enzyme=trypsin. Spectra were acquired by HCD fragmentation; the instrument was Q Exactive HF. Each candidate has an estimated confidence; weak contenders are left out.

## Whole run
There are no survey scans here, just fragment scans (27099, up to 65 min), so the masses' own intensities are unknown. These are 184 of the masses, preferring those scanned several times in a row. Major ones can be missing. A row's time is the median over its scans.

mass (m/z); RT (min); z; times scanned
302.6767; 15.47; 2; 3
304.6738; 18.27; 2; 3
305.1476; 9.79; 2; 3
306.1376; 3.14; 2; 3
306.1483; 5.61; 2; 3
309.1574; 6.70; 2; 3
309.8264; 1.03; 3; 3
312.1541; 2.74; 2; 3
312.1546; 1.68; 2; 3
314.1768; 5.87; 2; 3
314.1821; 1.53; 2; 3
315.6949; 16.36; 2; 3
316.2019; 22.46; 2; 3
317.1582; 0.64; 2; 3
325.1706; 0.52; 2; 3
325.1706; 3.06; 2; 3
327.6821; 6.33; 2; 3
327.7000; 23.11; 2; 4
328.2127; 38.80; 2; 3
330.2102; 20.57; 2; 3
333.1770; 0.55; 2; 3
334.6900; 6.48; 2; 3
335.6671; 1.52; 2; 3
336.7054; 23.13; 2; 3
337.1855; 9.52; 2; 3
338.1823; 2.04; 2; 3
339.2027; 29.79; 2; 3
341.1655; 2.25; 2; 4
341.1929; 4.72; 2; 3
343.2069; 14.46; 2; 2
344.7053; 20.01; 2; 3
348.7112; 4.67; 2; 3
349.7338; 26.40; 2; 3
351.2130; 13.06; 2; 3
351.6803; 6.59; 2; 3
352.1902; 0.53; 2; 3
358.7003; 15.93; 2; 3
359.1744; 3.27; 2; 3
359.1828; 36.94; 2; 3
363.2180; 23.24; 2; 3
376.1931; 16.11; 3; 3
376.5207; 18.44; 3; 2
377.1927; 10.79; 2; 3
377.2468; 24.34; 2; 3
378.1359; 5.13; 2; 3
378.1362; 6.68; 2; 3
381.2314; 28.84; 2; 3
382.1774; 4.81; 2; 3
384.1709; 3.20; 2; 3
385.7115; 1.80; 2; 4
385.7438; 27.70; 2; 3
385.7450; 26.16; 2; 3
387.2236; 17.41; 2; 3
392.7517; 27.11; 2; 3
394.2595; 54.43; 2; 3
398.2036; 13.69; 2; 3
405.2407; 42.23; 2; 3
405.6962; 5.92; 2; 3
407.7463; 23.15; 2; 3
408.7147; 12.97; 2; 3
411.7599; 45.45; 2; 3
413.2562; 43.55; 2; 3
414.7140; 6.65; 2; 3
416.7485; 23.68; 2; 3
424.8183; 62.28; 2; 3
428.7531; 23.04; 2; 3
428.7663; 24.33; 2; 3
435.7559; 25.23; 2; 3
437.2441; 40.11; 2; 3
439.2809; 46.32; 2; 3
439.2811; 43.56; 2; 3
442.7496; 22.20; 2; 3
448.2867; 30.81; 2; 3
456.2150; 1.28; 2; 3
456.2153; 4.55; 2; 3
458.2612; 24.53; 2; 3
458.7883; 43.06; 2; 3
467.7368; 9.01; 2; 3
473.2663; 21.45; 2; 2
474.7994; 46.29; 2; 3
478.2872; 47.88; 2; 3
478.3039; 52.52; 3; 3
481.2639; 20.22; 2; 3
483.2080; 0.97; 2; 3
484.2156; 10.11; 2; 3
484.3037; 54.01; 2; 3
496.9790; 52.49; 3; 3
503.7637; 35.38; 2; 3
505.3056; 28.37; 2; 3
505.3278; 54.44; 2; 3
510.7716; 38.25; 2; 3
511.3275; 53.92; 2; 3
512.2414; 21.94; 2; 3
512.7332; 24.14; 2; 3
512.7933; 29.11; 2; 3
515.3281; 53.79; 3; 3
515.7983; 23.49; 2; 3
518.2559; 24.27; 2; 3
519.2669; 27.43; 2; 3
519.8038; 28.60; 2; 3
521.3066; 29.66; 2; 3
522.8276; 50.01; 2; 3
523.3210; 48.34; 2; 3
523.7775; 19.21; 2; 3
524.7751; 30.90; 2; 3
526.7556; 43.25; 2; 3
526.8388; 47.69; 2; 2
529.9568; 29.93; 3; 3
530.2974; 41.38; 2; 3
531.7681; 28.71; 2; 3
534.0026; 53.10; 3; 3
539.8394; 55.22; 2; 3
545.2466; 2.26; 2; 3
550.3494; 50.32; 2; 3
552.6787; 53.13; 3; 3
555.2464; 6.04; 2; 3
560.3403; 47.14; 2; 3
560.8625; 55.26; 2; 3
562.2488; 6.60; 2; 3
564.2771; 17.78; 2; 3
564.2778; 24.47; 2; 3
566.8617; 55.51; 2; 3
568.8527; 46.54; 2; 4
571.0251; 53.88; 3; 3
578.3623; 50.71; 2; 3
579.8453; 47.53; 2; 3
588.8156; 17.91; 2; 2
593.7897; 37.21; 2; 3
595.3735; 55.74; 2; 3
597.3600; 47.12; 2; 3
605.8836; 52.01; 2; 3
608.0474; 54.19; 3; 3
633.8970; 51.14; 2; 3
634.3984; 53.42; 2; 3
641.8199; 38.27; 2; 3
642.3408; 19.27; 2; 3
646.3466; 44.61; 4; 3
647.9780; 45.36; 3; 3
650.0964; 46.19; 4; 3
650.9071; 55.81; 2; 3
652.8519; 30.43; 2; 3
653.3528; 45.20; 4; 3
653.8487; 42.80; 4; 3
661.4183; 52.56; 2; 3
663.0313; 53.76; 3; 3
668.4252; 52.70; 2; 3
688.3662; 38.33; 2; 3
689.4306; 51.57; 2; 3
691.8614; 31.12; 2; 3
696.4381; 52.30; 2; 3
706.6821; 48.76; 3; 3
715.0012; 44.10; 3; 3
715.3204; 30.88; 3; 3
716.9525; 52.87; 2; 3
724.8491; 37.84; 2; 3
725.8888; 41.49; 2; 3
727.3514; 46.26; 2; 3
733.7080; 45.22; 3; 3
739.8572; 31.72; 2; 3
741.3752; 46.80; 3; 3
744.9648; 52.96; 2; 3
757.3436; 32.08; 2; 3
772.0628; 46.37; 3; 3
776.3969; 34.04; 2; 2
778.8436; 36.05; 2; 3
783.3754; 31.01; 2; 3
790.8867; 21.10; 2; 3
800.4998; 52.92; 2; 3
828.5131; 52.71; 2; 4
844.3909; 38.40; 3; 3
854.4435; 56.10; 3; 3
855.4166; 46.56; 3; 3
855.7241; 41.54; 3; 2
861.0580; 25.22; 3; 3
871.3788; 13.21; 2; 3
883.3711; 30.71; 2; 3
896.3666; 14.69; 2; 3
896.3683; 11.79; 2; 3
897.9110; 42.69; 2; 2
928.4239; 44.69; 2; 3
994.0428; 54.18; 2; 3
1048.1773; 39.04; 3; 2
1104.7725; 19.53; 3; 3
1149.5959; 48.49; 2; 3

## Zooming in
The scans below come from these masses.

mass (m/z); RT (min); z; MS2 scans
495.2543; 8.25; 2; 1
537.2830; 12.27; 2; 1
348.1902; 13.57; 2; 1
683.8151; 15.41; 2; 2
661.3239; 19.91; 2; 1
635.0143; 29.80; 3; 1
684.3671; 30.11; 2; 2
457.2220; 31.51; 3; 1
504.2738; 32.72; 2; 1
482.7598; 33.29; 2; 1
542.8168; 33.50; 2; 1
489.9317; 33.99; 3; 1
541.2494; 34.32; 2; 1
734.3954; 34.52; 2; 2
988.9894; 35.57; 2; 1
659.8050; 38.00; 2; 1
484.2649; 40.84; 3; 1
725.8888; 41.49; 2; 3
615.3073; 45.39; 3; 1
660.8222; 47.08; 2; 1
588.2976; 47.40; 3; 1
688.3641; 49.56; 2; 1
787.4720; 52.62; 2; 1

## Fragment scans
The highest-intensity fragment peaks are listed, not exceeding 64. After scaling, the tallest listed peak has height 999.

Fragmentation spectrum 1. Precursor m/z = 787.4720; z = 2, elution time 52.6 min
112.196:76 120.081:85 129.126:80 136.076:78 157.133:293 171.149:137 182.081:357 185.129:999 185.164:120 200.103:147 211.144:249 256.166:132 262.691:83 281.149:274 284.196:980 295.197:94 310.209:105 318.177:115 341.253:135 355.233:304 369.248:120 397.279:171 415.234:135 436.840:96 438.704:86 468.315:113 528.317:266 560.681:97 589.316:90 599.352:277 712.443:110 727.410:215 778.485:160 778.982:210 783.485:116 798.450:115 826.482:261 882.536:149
Interpretation: ALVIAPLFGIAQVVY
Confidence in the match: 0.99
Other contenders: none found
Ion assignments: y1 +Y (182.081) | y2 +V (281.149) | b2 +AL (185.129) | b3 +V (284.196) | b4 +I (397.279) | b5 +A (468.315) | b9 (882.536) | a2 (157.133) | int AQ (200.103) | int PL (211.144) | int PLFG (415.234) | int PLFGI (528.317) | int PLFGIA (599.352) | imm F (120.081) | imm Y (136.076)

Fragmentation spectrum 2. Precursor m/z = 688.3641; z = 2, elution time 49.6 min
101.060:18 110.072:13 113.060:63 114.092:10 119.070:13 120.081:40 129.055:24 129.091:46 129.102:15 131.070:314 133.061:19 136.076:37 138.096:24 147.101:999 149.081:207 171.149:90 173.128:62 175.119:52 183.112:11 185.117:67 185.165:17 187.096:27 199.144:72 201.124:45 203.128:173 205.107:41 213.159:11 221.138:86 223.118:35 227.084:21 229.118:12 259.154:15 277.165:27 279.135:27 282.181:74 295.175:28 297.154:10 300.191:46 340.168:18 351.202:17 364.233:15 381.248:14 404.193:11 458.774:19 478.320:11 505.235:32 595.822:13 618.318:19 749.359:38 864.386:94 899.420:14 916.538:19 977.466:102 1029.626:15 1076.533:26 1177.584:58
Interpretation: VVTVIDMITNDR
Confidence in the match: 0.99
Other contenders: none found
Ion assignments: y1 +R (175.119) | y4 +TND (505.235) | y5 +I (618.318) | y6 +M (749.359) | y7 +D (864.386) | y8 +I (977.466) | y9 +V (1076.533) | y10 +T (1177.584) | b2 +VV (199.144) | b3 +T (300.191) | b3-H2O (282.181) | b4-H2O (381.248) | a2 (171.149)

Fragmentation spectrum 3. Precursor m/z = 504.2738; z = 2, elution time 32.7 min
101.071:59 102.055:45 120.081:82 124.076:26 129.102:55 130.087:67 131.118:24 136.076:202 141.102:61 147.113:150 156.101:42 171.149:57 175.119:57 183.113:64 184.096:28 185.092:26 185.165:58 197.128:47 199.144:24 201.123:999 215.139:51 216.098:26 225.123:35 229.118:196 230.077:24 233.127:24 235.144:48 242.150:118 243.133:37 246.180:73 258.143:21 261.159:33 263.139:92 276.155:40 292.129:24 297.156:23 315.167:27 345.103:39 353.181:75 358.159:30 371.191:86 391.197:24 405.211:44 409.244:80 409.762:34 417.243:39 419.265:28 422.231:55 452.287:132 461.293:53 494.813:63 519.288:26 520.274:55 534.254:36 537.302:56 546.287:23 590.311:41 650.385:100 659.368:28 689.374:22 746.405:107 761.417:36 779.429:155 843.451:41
Interpretation: DLEIQYVK
Confidence in the match: 0.99
Other contenders: none found
Ion assignments: y1 +K (147.113) | y2 +V (246.180) | y3 +Y (409.244) | y4 +Q (537.302) | y5 +I (650.385) | y6 +E (779.429) | b2 +DL (229.118) | b3 +E (358.159) | y1-H2O (129.102) | y1-NH3 (130.087) | y4-H2O (519.288) | y4-NH3 (520.274) | y6-H2O (761.417) | a2 (201.123) | int LE-CO (215.139) | int LE-H2O (225.123) | int YV-CO (235.144) | int IQ (242.150) | int LE (243.133) | int YV (263.139) | int QY (292.129) | int EIQ-H2O (353.181) | int EIQ (371.191) | int QYV (391.197) | int IQY (405.211) | int EIQY (534.254) | imm Q (101.071) | imm E (102.055) | imm Y (136.076)

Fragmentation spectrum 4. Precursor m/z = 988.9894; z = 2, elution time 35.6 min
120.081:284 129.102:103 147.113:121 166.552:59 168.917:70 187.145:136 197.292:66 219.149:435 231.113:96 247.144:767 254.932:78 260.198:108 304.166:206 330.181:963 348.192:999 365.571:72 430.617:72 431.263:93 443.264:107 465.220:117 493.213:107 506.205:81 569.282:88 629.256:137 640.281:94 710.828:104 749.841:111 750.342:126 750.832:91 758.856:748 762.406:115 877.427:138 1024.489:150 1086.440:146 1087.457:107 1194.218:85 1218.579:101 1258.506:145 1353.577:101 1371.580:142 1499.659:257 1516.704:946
Interpretation: VFTIPSNGHFDTTEGNIK
Confidence in the match: 0.99
Other contenders: none found
Ion assignments: y1 +K (147.113) | y2 +I (260.198) | y4 +GN (431.263) | y7 +TTE (762.406) | y8 +D (877.427) | y9 +F (1024.489) | y11 +GH (1218.579) | y14 +PSN (1516.704) | y14++ (758.856) | b2 +VF (247.144) | b3 +T (348.192) | y1-H2O (129.102) | y14-H2O++ (749.841) | y14-NH3++ (750.342) | b3-H2O (330.181) | b4-H2O (443.264) | a2 (219.149) | int PSNGH (493.213) | int PSNGHF (640.281) | imm F (120.081)

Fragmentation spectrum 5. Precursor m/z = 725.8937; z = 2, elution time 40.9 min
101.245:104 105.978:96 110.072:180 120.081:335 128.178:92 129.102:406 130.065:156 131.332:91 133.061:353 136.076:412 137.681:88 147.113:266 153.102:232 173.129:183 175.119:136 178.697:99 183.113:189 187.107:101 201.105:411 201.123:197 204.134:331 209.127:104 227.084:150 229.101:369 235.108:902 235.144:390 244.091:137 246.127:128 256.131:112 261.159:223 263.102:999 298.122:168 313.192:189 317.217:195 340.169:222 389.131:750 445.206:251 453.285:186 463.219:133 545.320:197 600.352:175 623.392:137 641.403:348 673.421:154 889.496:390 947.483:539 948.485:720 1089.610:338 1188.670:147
Interpretation: DFVTVTDKDLLGK
Confidence in the match: 0.99
Other contenders: none found
Ion assignments: y1 +K (147.113) | y2 +G (204.134) | y3 +L (317.217) | y5 +DL (545.320) | y6 +K (673.421) | y8 +TD (889.496) | y10 +TV (1089.610) | y11 +V (1188.670) | b2 +DF (263.102) | b4 +VT (463.219) | y1-H2O (129.102) | y2-NH3 (187.107) | b4-H2O (445.206) | a2 (235.108) | imm F (120.081)

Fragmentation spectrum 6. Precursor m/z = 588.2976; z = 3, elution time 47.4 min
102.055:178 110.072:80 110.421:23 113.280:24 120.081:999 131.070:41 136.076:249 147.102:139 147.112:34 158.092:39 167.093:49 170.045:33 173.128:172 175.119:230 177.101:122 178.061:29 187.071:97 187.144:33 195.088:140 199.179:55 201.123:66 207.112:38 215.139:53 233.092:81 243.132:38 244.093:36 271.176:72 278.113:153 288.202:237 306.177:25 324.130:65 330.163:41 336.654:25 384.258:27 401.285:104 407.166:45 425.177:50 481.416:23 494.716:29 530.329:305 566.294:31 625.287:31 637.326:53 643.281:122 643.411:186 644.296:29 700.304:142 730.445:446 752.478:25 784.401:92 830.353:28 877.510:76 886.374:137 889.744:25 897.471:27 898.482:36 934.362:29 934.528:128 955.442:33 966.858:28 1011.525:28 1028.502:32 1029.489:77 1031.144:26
Interpretation: GHETFAGEGFSLELIR
Confidence in the match: 0.99
Other contenders: none found
Ion assignments: y1 +R (175.119) | y2 +I (288.202) | y3 +L (401.285) | y4 +E (530.329) | y5 +L (643.411) | y6 +S (730.445) | y7 +F (877.510) | y8 +G (934.528) | b2 +GH (195.088) | b3 +E (324.130) | b4 +T (425.177) | b6 +FA (643.281) | b7 +G (700.304) | b9 +EG (886.374) | y1-NH3 (158.092) | y2-NH3 (271.176) | y3-NH3 (384.258) | b4-H2O (407.166) | a2 (167.093) | int SL-CO (173.128) | int GE (187.071) | int SL (201.123) | int LE-CO (215.139) | int LE (243.132) | int GEG (244.093) | int SLE (330.163) | imm E (102.055) | imm H (110.072) | imm F (120.081)

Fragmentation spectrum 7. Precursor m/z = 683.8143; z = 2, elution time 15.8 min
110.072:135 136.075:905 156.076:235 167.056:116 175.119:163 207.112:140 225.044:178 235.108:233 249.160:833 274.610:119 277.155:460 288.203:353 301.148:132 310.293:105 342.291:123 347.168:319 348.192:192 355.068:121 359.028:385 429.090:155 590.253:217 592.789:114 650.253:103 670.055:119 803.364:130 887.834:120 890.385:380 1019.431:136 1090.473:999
Interpretation: IYAESNVQN(deam)GDR
Confidence in the match: 0.95
Other contenders: none found
Ion assignments: y1 +R (175.119) | y3 +GD (347.168) | y5 +QN(deam) (590.253) | y7 +NV (803.364) | y9 +ES (1019.431) | y10 +A (1090.473) | b2 +IY (277.155) | b3 +A (348.192) | a2 (249.160) | int YA-CO (207.112) | int YA (235.108) | int SNV (301.148) | imm Y (136.075)

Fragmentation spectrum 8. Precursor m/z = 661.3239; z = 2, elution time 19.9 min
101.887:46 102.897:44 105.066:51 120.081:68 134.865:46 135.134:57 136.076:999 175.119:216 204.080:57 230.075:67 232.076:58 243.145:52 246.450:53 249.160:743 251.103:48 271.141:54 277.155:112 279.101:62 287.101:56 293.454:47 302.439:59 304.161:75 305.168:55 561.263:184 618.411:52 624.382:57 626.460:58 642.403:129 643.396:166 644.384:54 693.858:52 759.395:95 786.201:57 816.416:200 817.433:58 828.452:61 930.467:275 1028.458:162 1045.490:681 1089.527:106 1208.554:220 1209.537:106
Interpretation: IYDNGVVQEER
Confidence in the match: 0.99
Other contenders: none found
Ion assignments: y1 +R (175.119) | y2 +E (304.161) | y4 +QE (561.263) | y6 +VV (759.395) | y7 +G (816.416) | y8 +N (930.467) | y9 +D (1045.490) | y10 +Y (1208.554) | b2 +IY (277.155) | y9-NH3 (1028.458) | a2 (249.160) | int DN (230.075) | int NGV (271.141) | imm Y (136.076)

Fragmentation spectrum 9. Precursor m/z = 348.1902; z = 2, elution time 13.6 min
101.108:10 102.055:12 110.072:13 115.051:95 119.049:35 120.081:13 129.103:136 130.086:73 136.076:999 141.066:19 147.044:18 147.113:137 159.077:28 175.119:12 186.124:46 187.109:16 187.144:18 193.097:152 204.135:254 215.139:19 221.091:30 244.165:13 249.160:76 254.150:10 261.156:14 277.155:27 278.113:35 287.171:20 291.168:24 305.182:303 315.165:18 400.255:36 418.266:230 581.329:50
Interpretation: GGYLTGK
Confidence in the match: 0.99
Other contenders: none found
Ion assignments: y1 +K (147.113) | y2 +G (204.135) | y3 +T (305.182) | y4 +L (418.266) | y5 +Y (581.329) | y5++ (291.168) | b2 +GG (115.051) | b3 +Y (278.113) | y1-H2O (129.103) | y1-NH3 (130.086) | y2-H2O (186.124) | y2-NH3 (187.109) | y3-H2O (287.171) | y4-H2O (400.255) | int TG-H2O (141.066) | int TG (159.077) | int LT-CO (187.144) | int GY-CO (193.097) | int LT (215.139) | int GY (221.091) | int YL-CO (249.160) | int YL (277.155) | imm K (101.108) | imm Y (136.076)

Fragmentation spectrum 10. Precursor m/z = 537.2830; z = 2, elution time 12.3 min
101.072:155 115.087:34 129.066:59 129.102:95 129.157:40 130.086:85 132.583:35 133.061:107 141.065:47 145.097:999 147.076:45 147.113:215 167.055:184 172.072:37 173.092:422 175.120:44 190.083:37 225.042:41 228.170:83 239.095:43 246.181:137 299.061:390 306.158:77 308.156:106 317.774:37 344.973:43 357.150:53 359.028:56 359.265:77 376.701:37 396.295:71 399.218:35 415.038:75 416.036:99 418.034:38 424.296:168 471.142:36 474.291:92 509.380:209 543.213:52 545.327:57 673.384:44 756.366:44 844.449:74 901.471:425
Interpretation: TAGGNQADIVK
Confidence in the match: 0.99
Other contenders: none found
Ion assignments: y1 +K (147.113) | y2 +V (246.181) | y3 +I (359.265) | y4 +D (474.291) | y5 +A (545.327) | y6 +Q (673.384) | y8 +GN (844.449) | y9 +G (901.471) | b2 +TA (173.092) | y1-H2O (129.102) | y1-NH3 (130.086) | y2-H2O (228.170) | a2 (145.097) | int AG (129.066) | int GN (172.072) | int GGNQ (357.150) | imm Q (101.072)

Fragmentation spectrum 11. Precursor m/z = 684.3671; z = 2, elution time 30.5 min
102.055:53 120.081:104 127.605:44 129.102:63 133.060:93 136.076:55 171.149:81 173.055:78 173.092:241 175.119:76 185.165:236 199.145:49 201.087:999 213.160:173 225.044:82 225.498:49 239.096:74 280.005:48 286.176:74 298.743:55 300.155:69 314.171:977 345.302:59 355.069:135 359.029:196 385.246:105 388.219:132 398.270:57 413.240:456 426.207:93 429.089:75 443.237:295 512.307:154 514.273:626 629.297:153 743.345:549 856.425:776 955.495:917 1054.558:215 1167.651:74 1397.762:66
Interpretation: AELVVINDAPNGR
Confidence in the match: 0.99
Other contenders: none found
Ion assignments: y1 +R (175.119) | y4 +PNG (443.237) | y5 +A (514.273) | y6 +D (629.297) | y7 +N (743.345) | y8 +I (856.425) | y9 +V (955.495) | y10 +V (1054.558) | y11 +L (1167.651) | b2 +AE (201.087) | b3 +L (314.171) | b4 +V (413.240) | b5 +V (512.307) | y4-NH3 (426.207) | a2 (173.092) | a3 (286.176) | a4 (385.246) | int VV-CO (171.149) | int LV-CO (185.165) | int VV (199.145) | int LV (213.160) | imm E (102.055)

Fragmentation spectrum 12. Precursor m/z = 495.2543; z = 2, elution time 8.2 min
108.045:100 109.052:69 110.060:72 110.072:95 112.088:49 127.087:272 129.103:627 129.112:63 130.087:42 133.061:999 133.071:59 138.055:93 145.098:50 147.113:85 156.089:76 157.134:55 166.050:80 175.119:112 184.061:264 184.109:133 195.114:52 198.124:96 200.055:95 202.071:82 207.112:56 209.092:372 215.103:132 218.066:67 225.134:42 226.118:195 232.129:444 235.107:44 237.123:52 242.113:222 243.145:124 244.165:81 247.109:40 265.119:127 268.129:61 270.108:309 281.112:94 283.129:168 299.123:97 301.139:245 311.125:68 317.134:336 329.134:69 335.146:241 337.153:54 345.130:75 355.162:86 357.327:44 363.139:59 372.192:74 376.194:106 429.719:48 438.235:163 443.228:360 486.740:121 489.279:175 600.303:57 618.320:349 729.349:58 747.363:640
Interpretation: NKEELSNR
Confidence in the match: 0.99
Other contenders: none found
Ion assignments: y1 +R (175.119) | y3 +SN (376.194) | y4 +L (489.279) | y5 +E (618.320) | y6 +E (747.363) | y7++ +K (438.235) | b2 +NK (243.145) | b3 +E (372.192) | y5-H2O (600.303) | y6-H2O (729.349) | y7-NH3++ (429.719) | b2-H2O (225.134) | b2-NH3 (226.118) | b3-NH3 (355.162) | b4-H2O++ (242.113) | p-NH3++ (486.740) | imm R-NH3 (112.088) | imm R (129.112)

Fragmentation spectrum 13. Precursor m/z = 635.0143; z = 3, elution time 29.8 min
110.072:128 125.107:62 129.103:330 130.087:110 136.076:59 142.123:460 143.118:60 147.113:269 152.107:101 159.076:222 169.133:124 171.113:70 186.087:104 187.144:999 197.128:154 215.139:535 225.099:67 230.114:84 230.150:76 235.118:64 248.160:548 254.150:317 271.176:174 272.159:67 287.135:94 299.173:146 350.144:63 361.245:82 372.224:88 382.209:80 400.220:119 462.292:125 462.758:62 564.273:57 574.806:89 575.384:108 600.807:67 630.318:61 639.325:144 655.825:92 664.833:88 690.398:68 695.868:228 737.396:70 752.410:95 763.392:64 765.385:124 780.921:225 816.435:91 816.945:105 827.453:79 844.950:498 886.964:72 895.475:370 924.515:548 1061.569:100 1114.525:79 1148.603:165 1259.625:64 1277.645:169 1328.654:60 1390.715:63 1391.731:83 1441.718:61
Interpretation: ITGAGLIESHPHDITITK
Confidence in the match: 0.99
Other contenders: none found
Ion assignments: y1 +K (147.113) | y2 +T (248.160) | y3 +I (361.245) | y4 +T (462.292) | y5 +I (575.384) | y6 +D (690.398) | y7 +H (827.453) | y8 +P (924.515) | y8++ (462.758) | y9 +H (1061.569) | y10 +S (1148.603) | y10++ (574.806) | y11 +E (1277.645) | y11++ (639.325) | y12 +I (1390.715) | y12++ (695.868) | y13++ +L (752.410) | y14++ +G (780.921) | y15++ +A (816.435) | y16++ +G (844.950) | y17++ +T (895.475) | b2 +IT (215.139) | b3 +G (272.159) | b5 +AG (400.220) | b13 (1328.654) | b13++ (664.833) | y1-H2O (129.103) | y1-NH3 (130.087) | y2-H2O (230.150) | y11-H2O (1259.625) | y11-H2O++ (630.318) | y17-NH3++ (886.964) | b2-H2O (197.128) | b3-H2O (254.150) | b5-H2O (382.209) | b13-H2O++ (655.825) | a2 (187.144) | a5 (372.224) | int GL-CO (143.118) | int TG (159.076) | int GL (171.113) | int GAG (186.087) | int SH (225.099) | int TGA (230.114) | int HP (235.118) | int TGAG (287.135) | int GAGL (299.173) | int PHD (350.144) | int PHDIT (564.273) | imm H (110.072)

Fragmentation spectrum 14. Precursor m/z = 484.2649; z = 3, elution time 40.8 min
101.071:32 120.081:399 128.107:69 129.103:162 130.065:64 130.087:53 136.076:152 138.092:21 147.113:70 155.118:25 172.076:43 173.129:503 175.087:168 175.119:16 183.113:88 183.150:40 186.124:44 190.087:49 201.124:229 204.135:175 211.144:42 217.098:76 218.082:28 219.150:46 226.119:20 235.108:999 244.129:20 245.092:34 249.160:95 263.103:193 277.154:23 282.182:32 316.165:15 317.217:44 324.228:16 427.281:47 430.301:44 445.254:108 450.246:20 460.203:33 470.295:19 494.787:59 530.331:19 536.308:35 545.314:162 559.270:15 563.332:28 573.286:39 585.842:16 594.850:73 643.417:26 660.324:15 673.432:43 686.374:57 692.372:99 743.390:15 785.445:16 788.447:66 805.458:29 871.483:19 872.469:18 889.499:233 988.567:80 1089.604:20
The same neutral mass as scan 5, in a different charge state and at about the same time. The peaks in common include scan 5's b2, y1, y2, y3, y6, y8 and y10.
Interpretation: DFVTVTDKDLLGK
Confidence in the match: 0.99
Other contenders: none found
Ion assignments: y1 +K (147.113) | y2 +G (204.135) | y3 +L (317.217) | y4 +L (430.301) | y6 +KD (673.432) | y7 +D (788.447) | y8 +T (889.499) | y8++ (445.254) | y9 +V (988.567) | y9++ (494.787) | y10 +T (1089.604) | y10++ (545.314) | y11++ +V (594.850) | b2 +DF (263.103) | y1-H2O (129.103) | y1-NH3 (130.087) | y2-H2O (186.124) | y8-H2O (871.483) | y8-NH3 (872.469) | y10-H2O++ (536.308) | y11-H2O++ (585.842) | b2-H2O (245.092) | b10-NH3++ (559.270) | a2 (235.108) | int VT-CO (173.129) | int VT-H2O (183.113) | int VT (201.124) | int DK (244.129) | int TDKD (460.203) | int KDLL (470.295) | imm F (120.081)

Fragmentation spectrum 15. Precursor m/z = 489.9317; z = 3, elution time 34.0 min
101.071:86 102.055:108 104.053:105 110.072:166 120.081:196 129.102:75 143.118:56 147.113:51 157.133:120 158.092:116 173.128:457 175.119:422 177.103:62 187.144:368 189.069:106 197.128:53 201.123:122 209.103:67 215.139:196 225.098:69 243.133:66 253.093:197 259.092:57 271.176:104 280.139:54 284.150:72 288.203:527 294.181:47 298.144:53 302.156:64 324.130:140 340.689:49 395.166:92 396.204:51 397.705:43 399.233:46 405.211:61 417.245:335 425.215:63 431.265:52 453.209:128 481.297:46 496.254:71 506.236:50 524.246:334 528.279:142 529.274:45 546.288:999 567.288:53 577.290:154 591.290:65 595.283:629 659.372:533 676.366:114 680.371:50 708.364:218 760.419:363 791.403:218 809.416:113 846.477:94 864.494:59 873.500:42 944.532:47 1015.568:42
Interpretation: TVDHAAITLEELR
Confidence in the match: 0.99
Other contenders: none found
Ion assignments: y1 +R (175.119) | y2 +L (288.203) | y3 +E (417.245) | y4 +E (546.288) | y5 +L (659.372) | y6 +T (760.419) | y7 +I (873.500) | y8 +A (944.532) | y9 +A (1015.568) | b2 +TV (201.123) | b4 +DH (453.209) | b5 +A (524.246) | b6 +A (595.283) | b6++ (298.144) | b7 +I (708.364) | b8 +T (809.416) | b8++ (405.211) | y1-NH3 (158.092) | y2-NH3 (271.176) | y3-H2O (399.233) | y4-H2O (528.279) | b5-H2O (506.236) | b8-H2O (791.403) | b8-H2O++ (396.204) | a2 (173.128) | a4 (425.215) | a5 (496.254) | a6 (567.288) | a7 (680.371) | int IT-CO (187.144) | int IT-H2O (197.128) | int HA (209.103) | int IT (215.139) | int DH-CO (225.098) | int LE (243.133) | int DH (253.093) | int EE (259.092) | int HAA (280.139) | int DHA (324.130) | int DHAA (395.166) | imm E (102.055) | imm H (110.072)

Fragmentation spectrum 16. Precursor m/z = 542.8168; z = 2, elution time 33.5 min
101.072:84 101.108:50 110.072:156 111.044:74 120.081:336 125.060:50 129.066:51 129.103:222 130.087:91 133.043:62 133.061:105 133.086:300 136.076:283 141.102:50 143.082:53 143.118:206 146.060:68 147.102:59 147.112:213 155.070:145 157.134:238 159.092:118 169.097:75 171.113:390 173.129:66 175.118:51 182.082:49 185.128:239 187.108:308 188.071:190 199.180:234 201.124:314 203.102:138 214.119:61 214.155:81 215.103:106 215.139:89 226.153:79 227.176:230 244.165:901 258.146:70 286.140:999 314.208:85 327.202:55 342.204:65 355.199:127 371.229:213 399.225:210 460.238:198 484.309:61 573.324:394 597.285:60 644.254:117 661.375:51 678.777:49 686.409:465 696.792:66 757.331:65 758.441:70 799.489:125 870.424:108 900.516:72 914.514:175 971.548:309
Interpretation: LGDIIISEPK
Confidence in the match: 0.99
Other contenders: none found
Ion assignments: y1 +K (147.112) | y2 +P (244.165) | y4 +SE (460.238) | y5 +I (573.324) | y6 +I (686.409) | y7 +I (799.489) | y8 +D (914.514) | y9 +G (971.548) | b2 +LG (171.113) | b3 +D (286.140) | b4 +I (399.225) | y1-H2O (129.103) | y1-NH3 (130.087) | y2-H2O (226.153) | y3-H2O (355.199) | a2 (143.118) | a3 (258.146) | a4 (371.229) | int IS-CO (173.129) | int II-CO (199.180) | int IS (201.124) | int II (227.176) | int IIS (314.208) | int DII (342.204) | imm K (101.108)

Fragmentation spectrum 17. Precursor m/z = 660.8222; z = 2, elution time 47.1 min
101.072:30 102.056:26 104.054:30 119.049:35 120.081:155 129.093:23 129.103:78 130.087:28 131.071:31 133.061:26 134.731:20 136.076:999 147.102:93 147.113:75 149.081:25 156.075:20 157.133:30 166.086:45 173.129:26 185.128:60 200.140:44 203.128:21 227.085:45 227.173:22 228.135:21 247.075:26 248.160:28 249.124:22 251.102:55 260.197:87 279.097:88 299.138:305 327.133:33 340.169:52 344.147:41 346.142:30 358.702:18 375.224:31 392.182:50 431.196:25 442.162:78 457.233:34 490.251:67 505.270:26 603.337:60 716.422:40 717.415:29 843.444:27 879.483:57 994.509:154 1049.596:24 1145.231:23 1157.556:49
Interpretation: YYDYLIDDLK
Confidence in the match: 0.99
Other contenders: none found
Ion assignments: y1 +K (147.113) | y2 +L (260.197) | y3 +D (375.224) | y4 +D (490.251) | y5 +I (603.337) | y6 +L (716.422) | y7 +Y (879.483) | y8 +D (994.509) | b2 +YY (327.133) | b3 +D (442.162) | y1-H2O (129.103) | y1-NH3 (130.087) | a2 (299.138) | int YD-CO (251.102) | int YD (279.097) | int IDD (344.147) | int DYL (392.182) | int LIDD (457.233) | int DYLI (505.270) | imm Y (136.076)

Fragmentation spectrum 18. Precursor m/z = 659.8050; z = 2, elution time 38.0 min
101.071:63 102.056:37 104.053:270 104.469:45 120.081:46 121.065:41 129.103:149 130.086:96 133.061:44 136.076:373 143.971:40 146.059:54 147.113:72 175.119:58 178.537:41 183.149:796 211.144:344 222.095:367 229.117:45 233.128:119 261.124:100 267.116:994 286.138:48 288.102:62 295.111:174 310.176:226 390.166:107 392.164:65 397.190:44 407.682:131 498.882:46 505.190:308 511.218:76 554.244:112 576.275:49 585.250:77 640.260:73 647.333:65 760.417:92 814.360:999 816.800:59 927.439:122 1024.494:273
Interpretation: MYPLPYEDYK
Confidence in the match: 0.99
Other contenders: none found
Ion assignments: y1 +K (147.113) | y2 +Y (310.176) | y4 +ED (554.244) | y6 +PY (814.360) | y6++ (407.682) | y7 +L (927.439) | y8 +P (1024.494) | b2 +MY (295.111) | b3 +P (392.164) | y1-H2O (129.103) | y1-NH3 (130.086) | a2 (267.116) | int PL-CO (183.149) | int PL (211.144) | int YP-CO (233.128) | int YP (261.124) | int PYE (390.166) | int PYED (505.190) | imm E (102.056) | imm M (104.053) | imm Y (136.076)

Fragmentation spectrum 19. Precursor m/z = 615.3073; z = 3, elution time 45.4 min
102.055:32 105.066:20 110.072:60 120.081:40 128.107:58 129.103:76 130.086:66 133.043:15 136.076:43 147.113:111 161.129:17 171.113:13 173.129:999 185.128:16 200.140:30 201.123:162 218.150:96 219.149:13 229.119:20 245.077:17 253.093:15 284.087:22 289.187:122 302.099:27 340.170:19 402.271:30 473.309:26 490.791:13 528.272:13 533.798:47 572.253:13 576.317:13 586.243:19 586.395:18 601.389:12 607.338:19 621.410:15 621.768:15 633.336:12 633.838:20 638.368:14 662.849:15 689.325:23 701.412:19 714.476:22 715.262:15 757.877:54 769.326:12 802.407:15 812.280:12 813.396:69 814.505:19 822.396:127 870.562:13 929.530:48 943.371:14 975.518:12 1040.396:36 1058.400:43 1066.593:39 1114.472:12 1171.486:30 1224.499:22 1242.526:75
Interpretation: SIEGDEFHDIDIAIAAK
Confidence in the match: 0.99
Other contenders: none found
Ion assignments: y1 +K (147.113) | y2 +A (218.150) | y3 +A (289.187) | y4 +I (402.271) | y5 +A (473.309) | y6 +I (586.395) | y8 +ID (814.505) | y9 +D (929.530) | y10 +H (1066.593) | y10++ (533.798) | y11++ +F (607.338) | y14++ +GDE (757.877) | y15++ +E (822.396) | b2 +SI (201.123) | b10++ (572.253) | y1-H2O (129.103) | y1-NH3 (130.086) | y2-H2O (200.140) | y12-H2O++ (662.849) | y15-H2O++ (813.396) | a2 (173.129) | int IA (185.128) | int DI (229.119) | int DE (245.077) | int HD (253.093) | int EGD-H2O (284.087) | int EGD (302.099) | imm E (102.055) | imm H (110.072) | imm F (120.081)

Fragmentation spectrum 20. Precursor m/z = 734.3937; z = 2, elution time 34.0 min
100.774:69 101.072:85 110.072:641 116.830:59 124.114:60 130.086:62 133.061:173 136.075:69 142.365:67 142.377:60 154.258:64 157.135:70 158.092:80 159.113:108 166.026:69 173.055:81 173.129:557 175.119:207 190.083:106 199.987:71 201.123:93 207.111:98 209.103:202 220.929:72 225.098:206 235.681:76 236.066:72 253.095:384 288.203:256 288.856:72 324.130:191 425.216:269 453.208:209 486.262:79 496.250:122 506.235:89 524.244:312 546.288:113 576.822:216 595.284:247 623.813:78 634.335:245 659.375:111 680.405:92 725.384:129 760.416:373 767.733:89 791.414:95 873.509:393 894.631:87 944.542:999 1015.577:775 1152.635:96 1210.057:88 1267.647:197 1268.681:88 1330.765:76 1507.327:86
The same neutral mass as scan 15, in a different charge state and at about the same time. Shared peaks include scan 15's y1, y2, y4, y5, y6, y7, y8 and y9.
Interpretation: TVDHAAITLEELR
Confidence in the match: 0.99
Other contenders: none found
Ion assignments: y1 +R (175.119) | y2 +L (288.203) | y4 +EE (546.288) | y5 +L (659.375) | y6 +T (760.416) | y7 +I (873.509) | y8 +A (944.542) | y9 +A (1015.577) | y10 +H (1152.635) | y10++ (576.822) | y11++ +D (634.335) | b2 +TV (201.123) | b4 +DH (453.208) | b5 +A (524.244) | b6 +A (595.284) | y1-NH3 (158.092) | b5-H2O (506.235) | a2 (173.129) | a4 (425.216) | a5 (496.250) | p-H2O++ (725.384) | int HA (209.103) | int DH-CO (225.098) | int DH (253.095) | int DHA (324.130) | imm H (110.072)

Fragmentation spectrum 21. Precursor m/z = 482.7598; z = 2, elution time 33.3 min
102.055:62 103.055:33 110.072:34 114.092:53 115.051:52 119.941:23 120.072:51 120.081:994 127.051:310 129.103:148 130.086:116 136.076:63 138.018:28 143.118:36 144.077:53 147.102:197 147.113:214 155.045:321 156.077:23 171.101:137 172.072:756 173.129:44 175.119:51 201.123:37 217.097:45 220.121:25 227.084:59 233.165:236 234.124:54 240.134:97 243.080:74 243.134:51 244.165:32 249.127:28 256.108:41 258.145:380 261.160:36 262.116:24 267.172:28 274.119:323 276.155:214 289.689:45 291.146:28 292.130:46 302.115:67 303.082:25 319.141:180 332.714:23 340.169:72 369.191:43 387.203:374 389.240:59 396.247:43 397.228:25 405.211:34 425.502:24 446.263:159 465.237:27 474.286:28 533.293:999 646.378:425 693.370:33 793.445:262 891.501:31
Interpretation: GNFISGLEK
Confidence in the match: 0.99
Other contenders: none found
Ion assignments: y1 +K (147.113) | y2 +E (276.155) | y3 +L (389.240) | y4 +G (446.263) | y5 +S (533.293) | y6 +I (646.378) | y7 +F (793.445) | y7++ (397.228) | b2 +GN (172.072) | b3 +F (319.141) | y1-H2O (129.103) | y1-NH3 (130.086) | y2-H2O (258.145) | b2-NH3 (155.045) | b3-NH3 (302.115) | a2 (144.077) | a3 (291.146) | int IS-CO (173.129) | int IS (201.123) | int FI-CO (233.165) | int LE (243.134) | int FI (261.160) | int FISG (405.211) | imm E (102.055) | imm F (120.081)

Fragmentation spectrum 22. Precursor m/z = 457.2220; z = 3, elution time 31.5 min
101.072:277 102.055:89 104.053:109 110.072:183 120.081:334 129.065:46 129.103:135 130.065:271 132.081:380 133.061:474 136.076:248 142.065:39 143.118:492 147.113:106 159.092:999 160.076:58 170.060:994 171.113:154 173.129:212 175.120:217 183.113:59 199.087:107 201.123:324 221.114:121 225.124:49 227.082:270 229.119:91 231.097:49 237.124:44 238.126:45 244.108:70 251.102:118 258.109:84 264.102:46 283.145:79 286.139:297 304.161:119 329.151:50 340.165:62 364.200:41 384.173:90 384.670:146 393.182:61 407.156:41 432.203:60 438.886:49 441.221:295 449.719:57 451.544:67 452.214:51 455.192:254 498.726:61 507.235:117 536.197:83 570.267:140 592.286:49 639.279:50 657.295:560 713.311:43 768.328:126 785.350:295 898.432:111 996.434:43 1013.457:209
Interpretation: WGIDLQSEHER
Confidence in the match: 0.99
Other contenders: none found
Ion assignments: y1 +R (175.120) | y2 +E (304.161) | y3 +H (441.221) | y3++ (221.114) | y4 +E (570.267) | y5 +S (657.295) | y5++ (329.151) | y6 +Q (785.350) | y6++ (393.182) | y7 +L (898.432) | y7++ (449.719) | y8 +D (1013.457) | y8++ (507.235) | y10++ +GI (592.286) | b2 +WG (244.108) | y5-H2O (639.279) | y6-NH3 (768.328) | y6-H2O++ (384.173) | y6-NH3++ (384.670) | y8-NH3 (996.434) | y8-NH3++ (498.726) | p-NH3+++ (451.544) | int GID (286.139) | imm Q (101.072) | imm E (102.055) | imm H (110.072) | imm W (159.092)

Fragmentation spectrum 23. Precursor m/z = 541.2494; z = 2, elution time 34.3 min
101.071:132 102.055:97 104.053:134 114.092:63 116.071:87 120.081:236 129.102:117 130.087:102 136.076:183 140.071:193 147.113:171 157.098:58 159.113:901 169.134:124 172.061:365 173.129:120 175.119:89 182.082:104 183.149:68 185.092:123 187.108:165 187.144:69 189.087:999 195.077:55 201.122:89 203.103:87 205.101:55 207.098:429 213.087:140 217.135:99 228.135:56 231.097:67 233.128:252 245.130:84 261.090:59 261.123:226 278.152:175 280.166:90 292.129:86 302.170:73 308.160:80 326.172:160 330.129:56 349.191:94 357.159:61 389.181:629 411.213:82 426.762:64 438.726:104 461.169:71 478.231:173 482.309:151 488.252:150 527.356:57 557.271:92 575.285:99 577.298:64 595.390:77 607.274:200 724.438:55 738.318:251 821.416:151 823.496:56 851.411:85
Interpretation: ETLMEEAMK
Confidence in the match: 0.99
Other contenders: none found
Ion assignments: y1 +K (147.113) | y2 +M (278.152) | y3 +A (349.191) | y4 +E (478.231) | y5 +E (607.274) | y6 +M (738.318) | y7 +L (851.411) | b2 +ET (231.097) | y1-H2O (129.102) | y1-NH3 (130.087) | y2-NH3 (261.123) | b2-H2O (213.087) | b3-H2O (326.172) | a1 (102.055) | a2 (203.103) | int EEA (330.129) | int MEEA (461.169) | imm M (104.053)

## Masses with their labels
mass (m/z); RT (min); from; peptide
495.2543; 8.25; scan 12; NKEELSNR
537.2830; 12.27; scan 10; TAGGNQADIVK
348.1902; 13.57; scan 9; GGYLTGK
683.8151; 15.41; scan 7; IYAESNVQN(deam)GDR
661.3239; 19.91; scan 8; IYDNGVVQEER
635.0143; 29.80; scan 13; ITGAGLIESHPHDITITK
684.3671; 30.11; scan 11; AELVVINDAPNGR
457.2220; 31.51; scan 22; WGIDLQSEHER
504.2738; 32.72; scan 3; DLEIQYVK
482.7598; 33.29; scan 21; GNFISGLEK
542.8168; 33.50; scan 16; LGDIIISEPK
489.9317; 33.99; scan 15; TVDHAAITLEELR
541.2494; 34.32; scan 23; ETLMEEAMK
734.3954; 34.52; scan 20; TVDHAAITLEELR
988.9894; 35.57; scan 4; VFTIPSNGHFDTTEGNIK
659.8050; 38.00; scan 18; MYPLPYEDYK
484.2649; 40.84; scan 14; DFVTVTDKDLLGK
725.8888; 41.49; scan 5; DFVTVTDKDLLGK
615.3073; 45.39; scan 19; SIEGDEFHDIDIAIAAK
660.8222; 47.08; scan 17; YYDYLIDDLK
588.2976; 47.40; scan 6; GHETFAGEGFSLELIR
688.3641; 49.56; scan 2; VVTVIDMITNDR
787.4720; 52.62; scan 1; ALVIAPLFGIAQVVY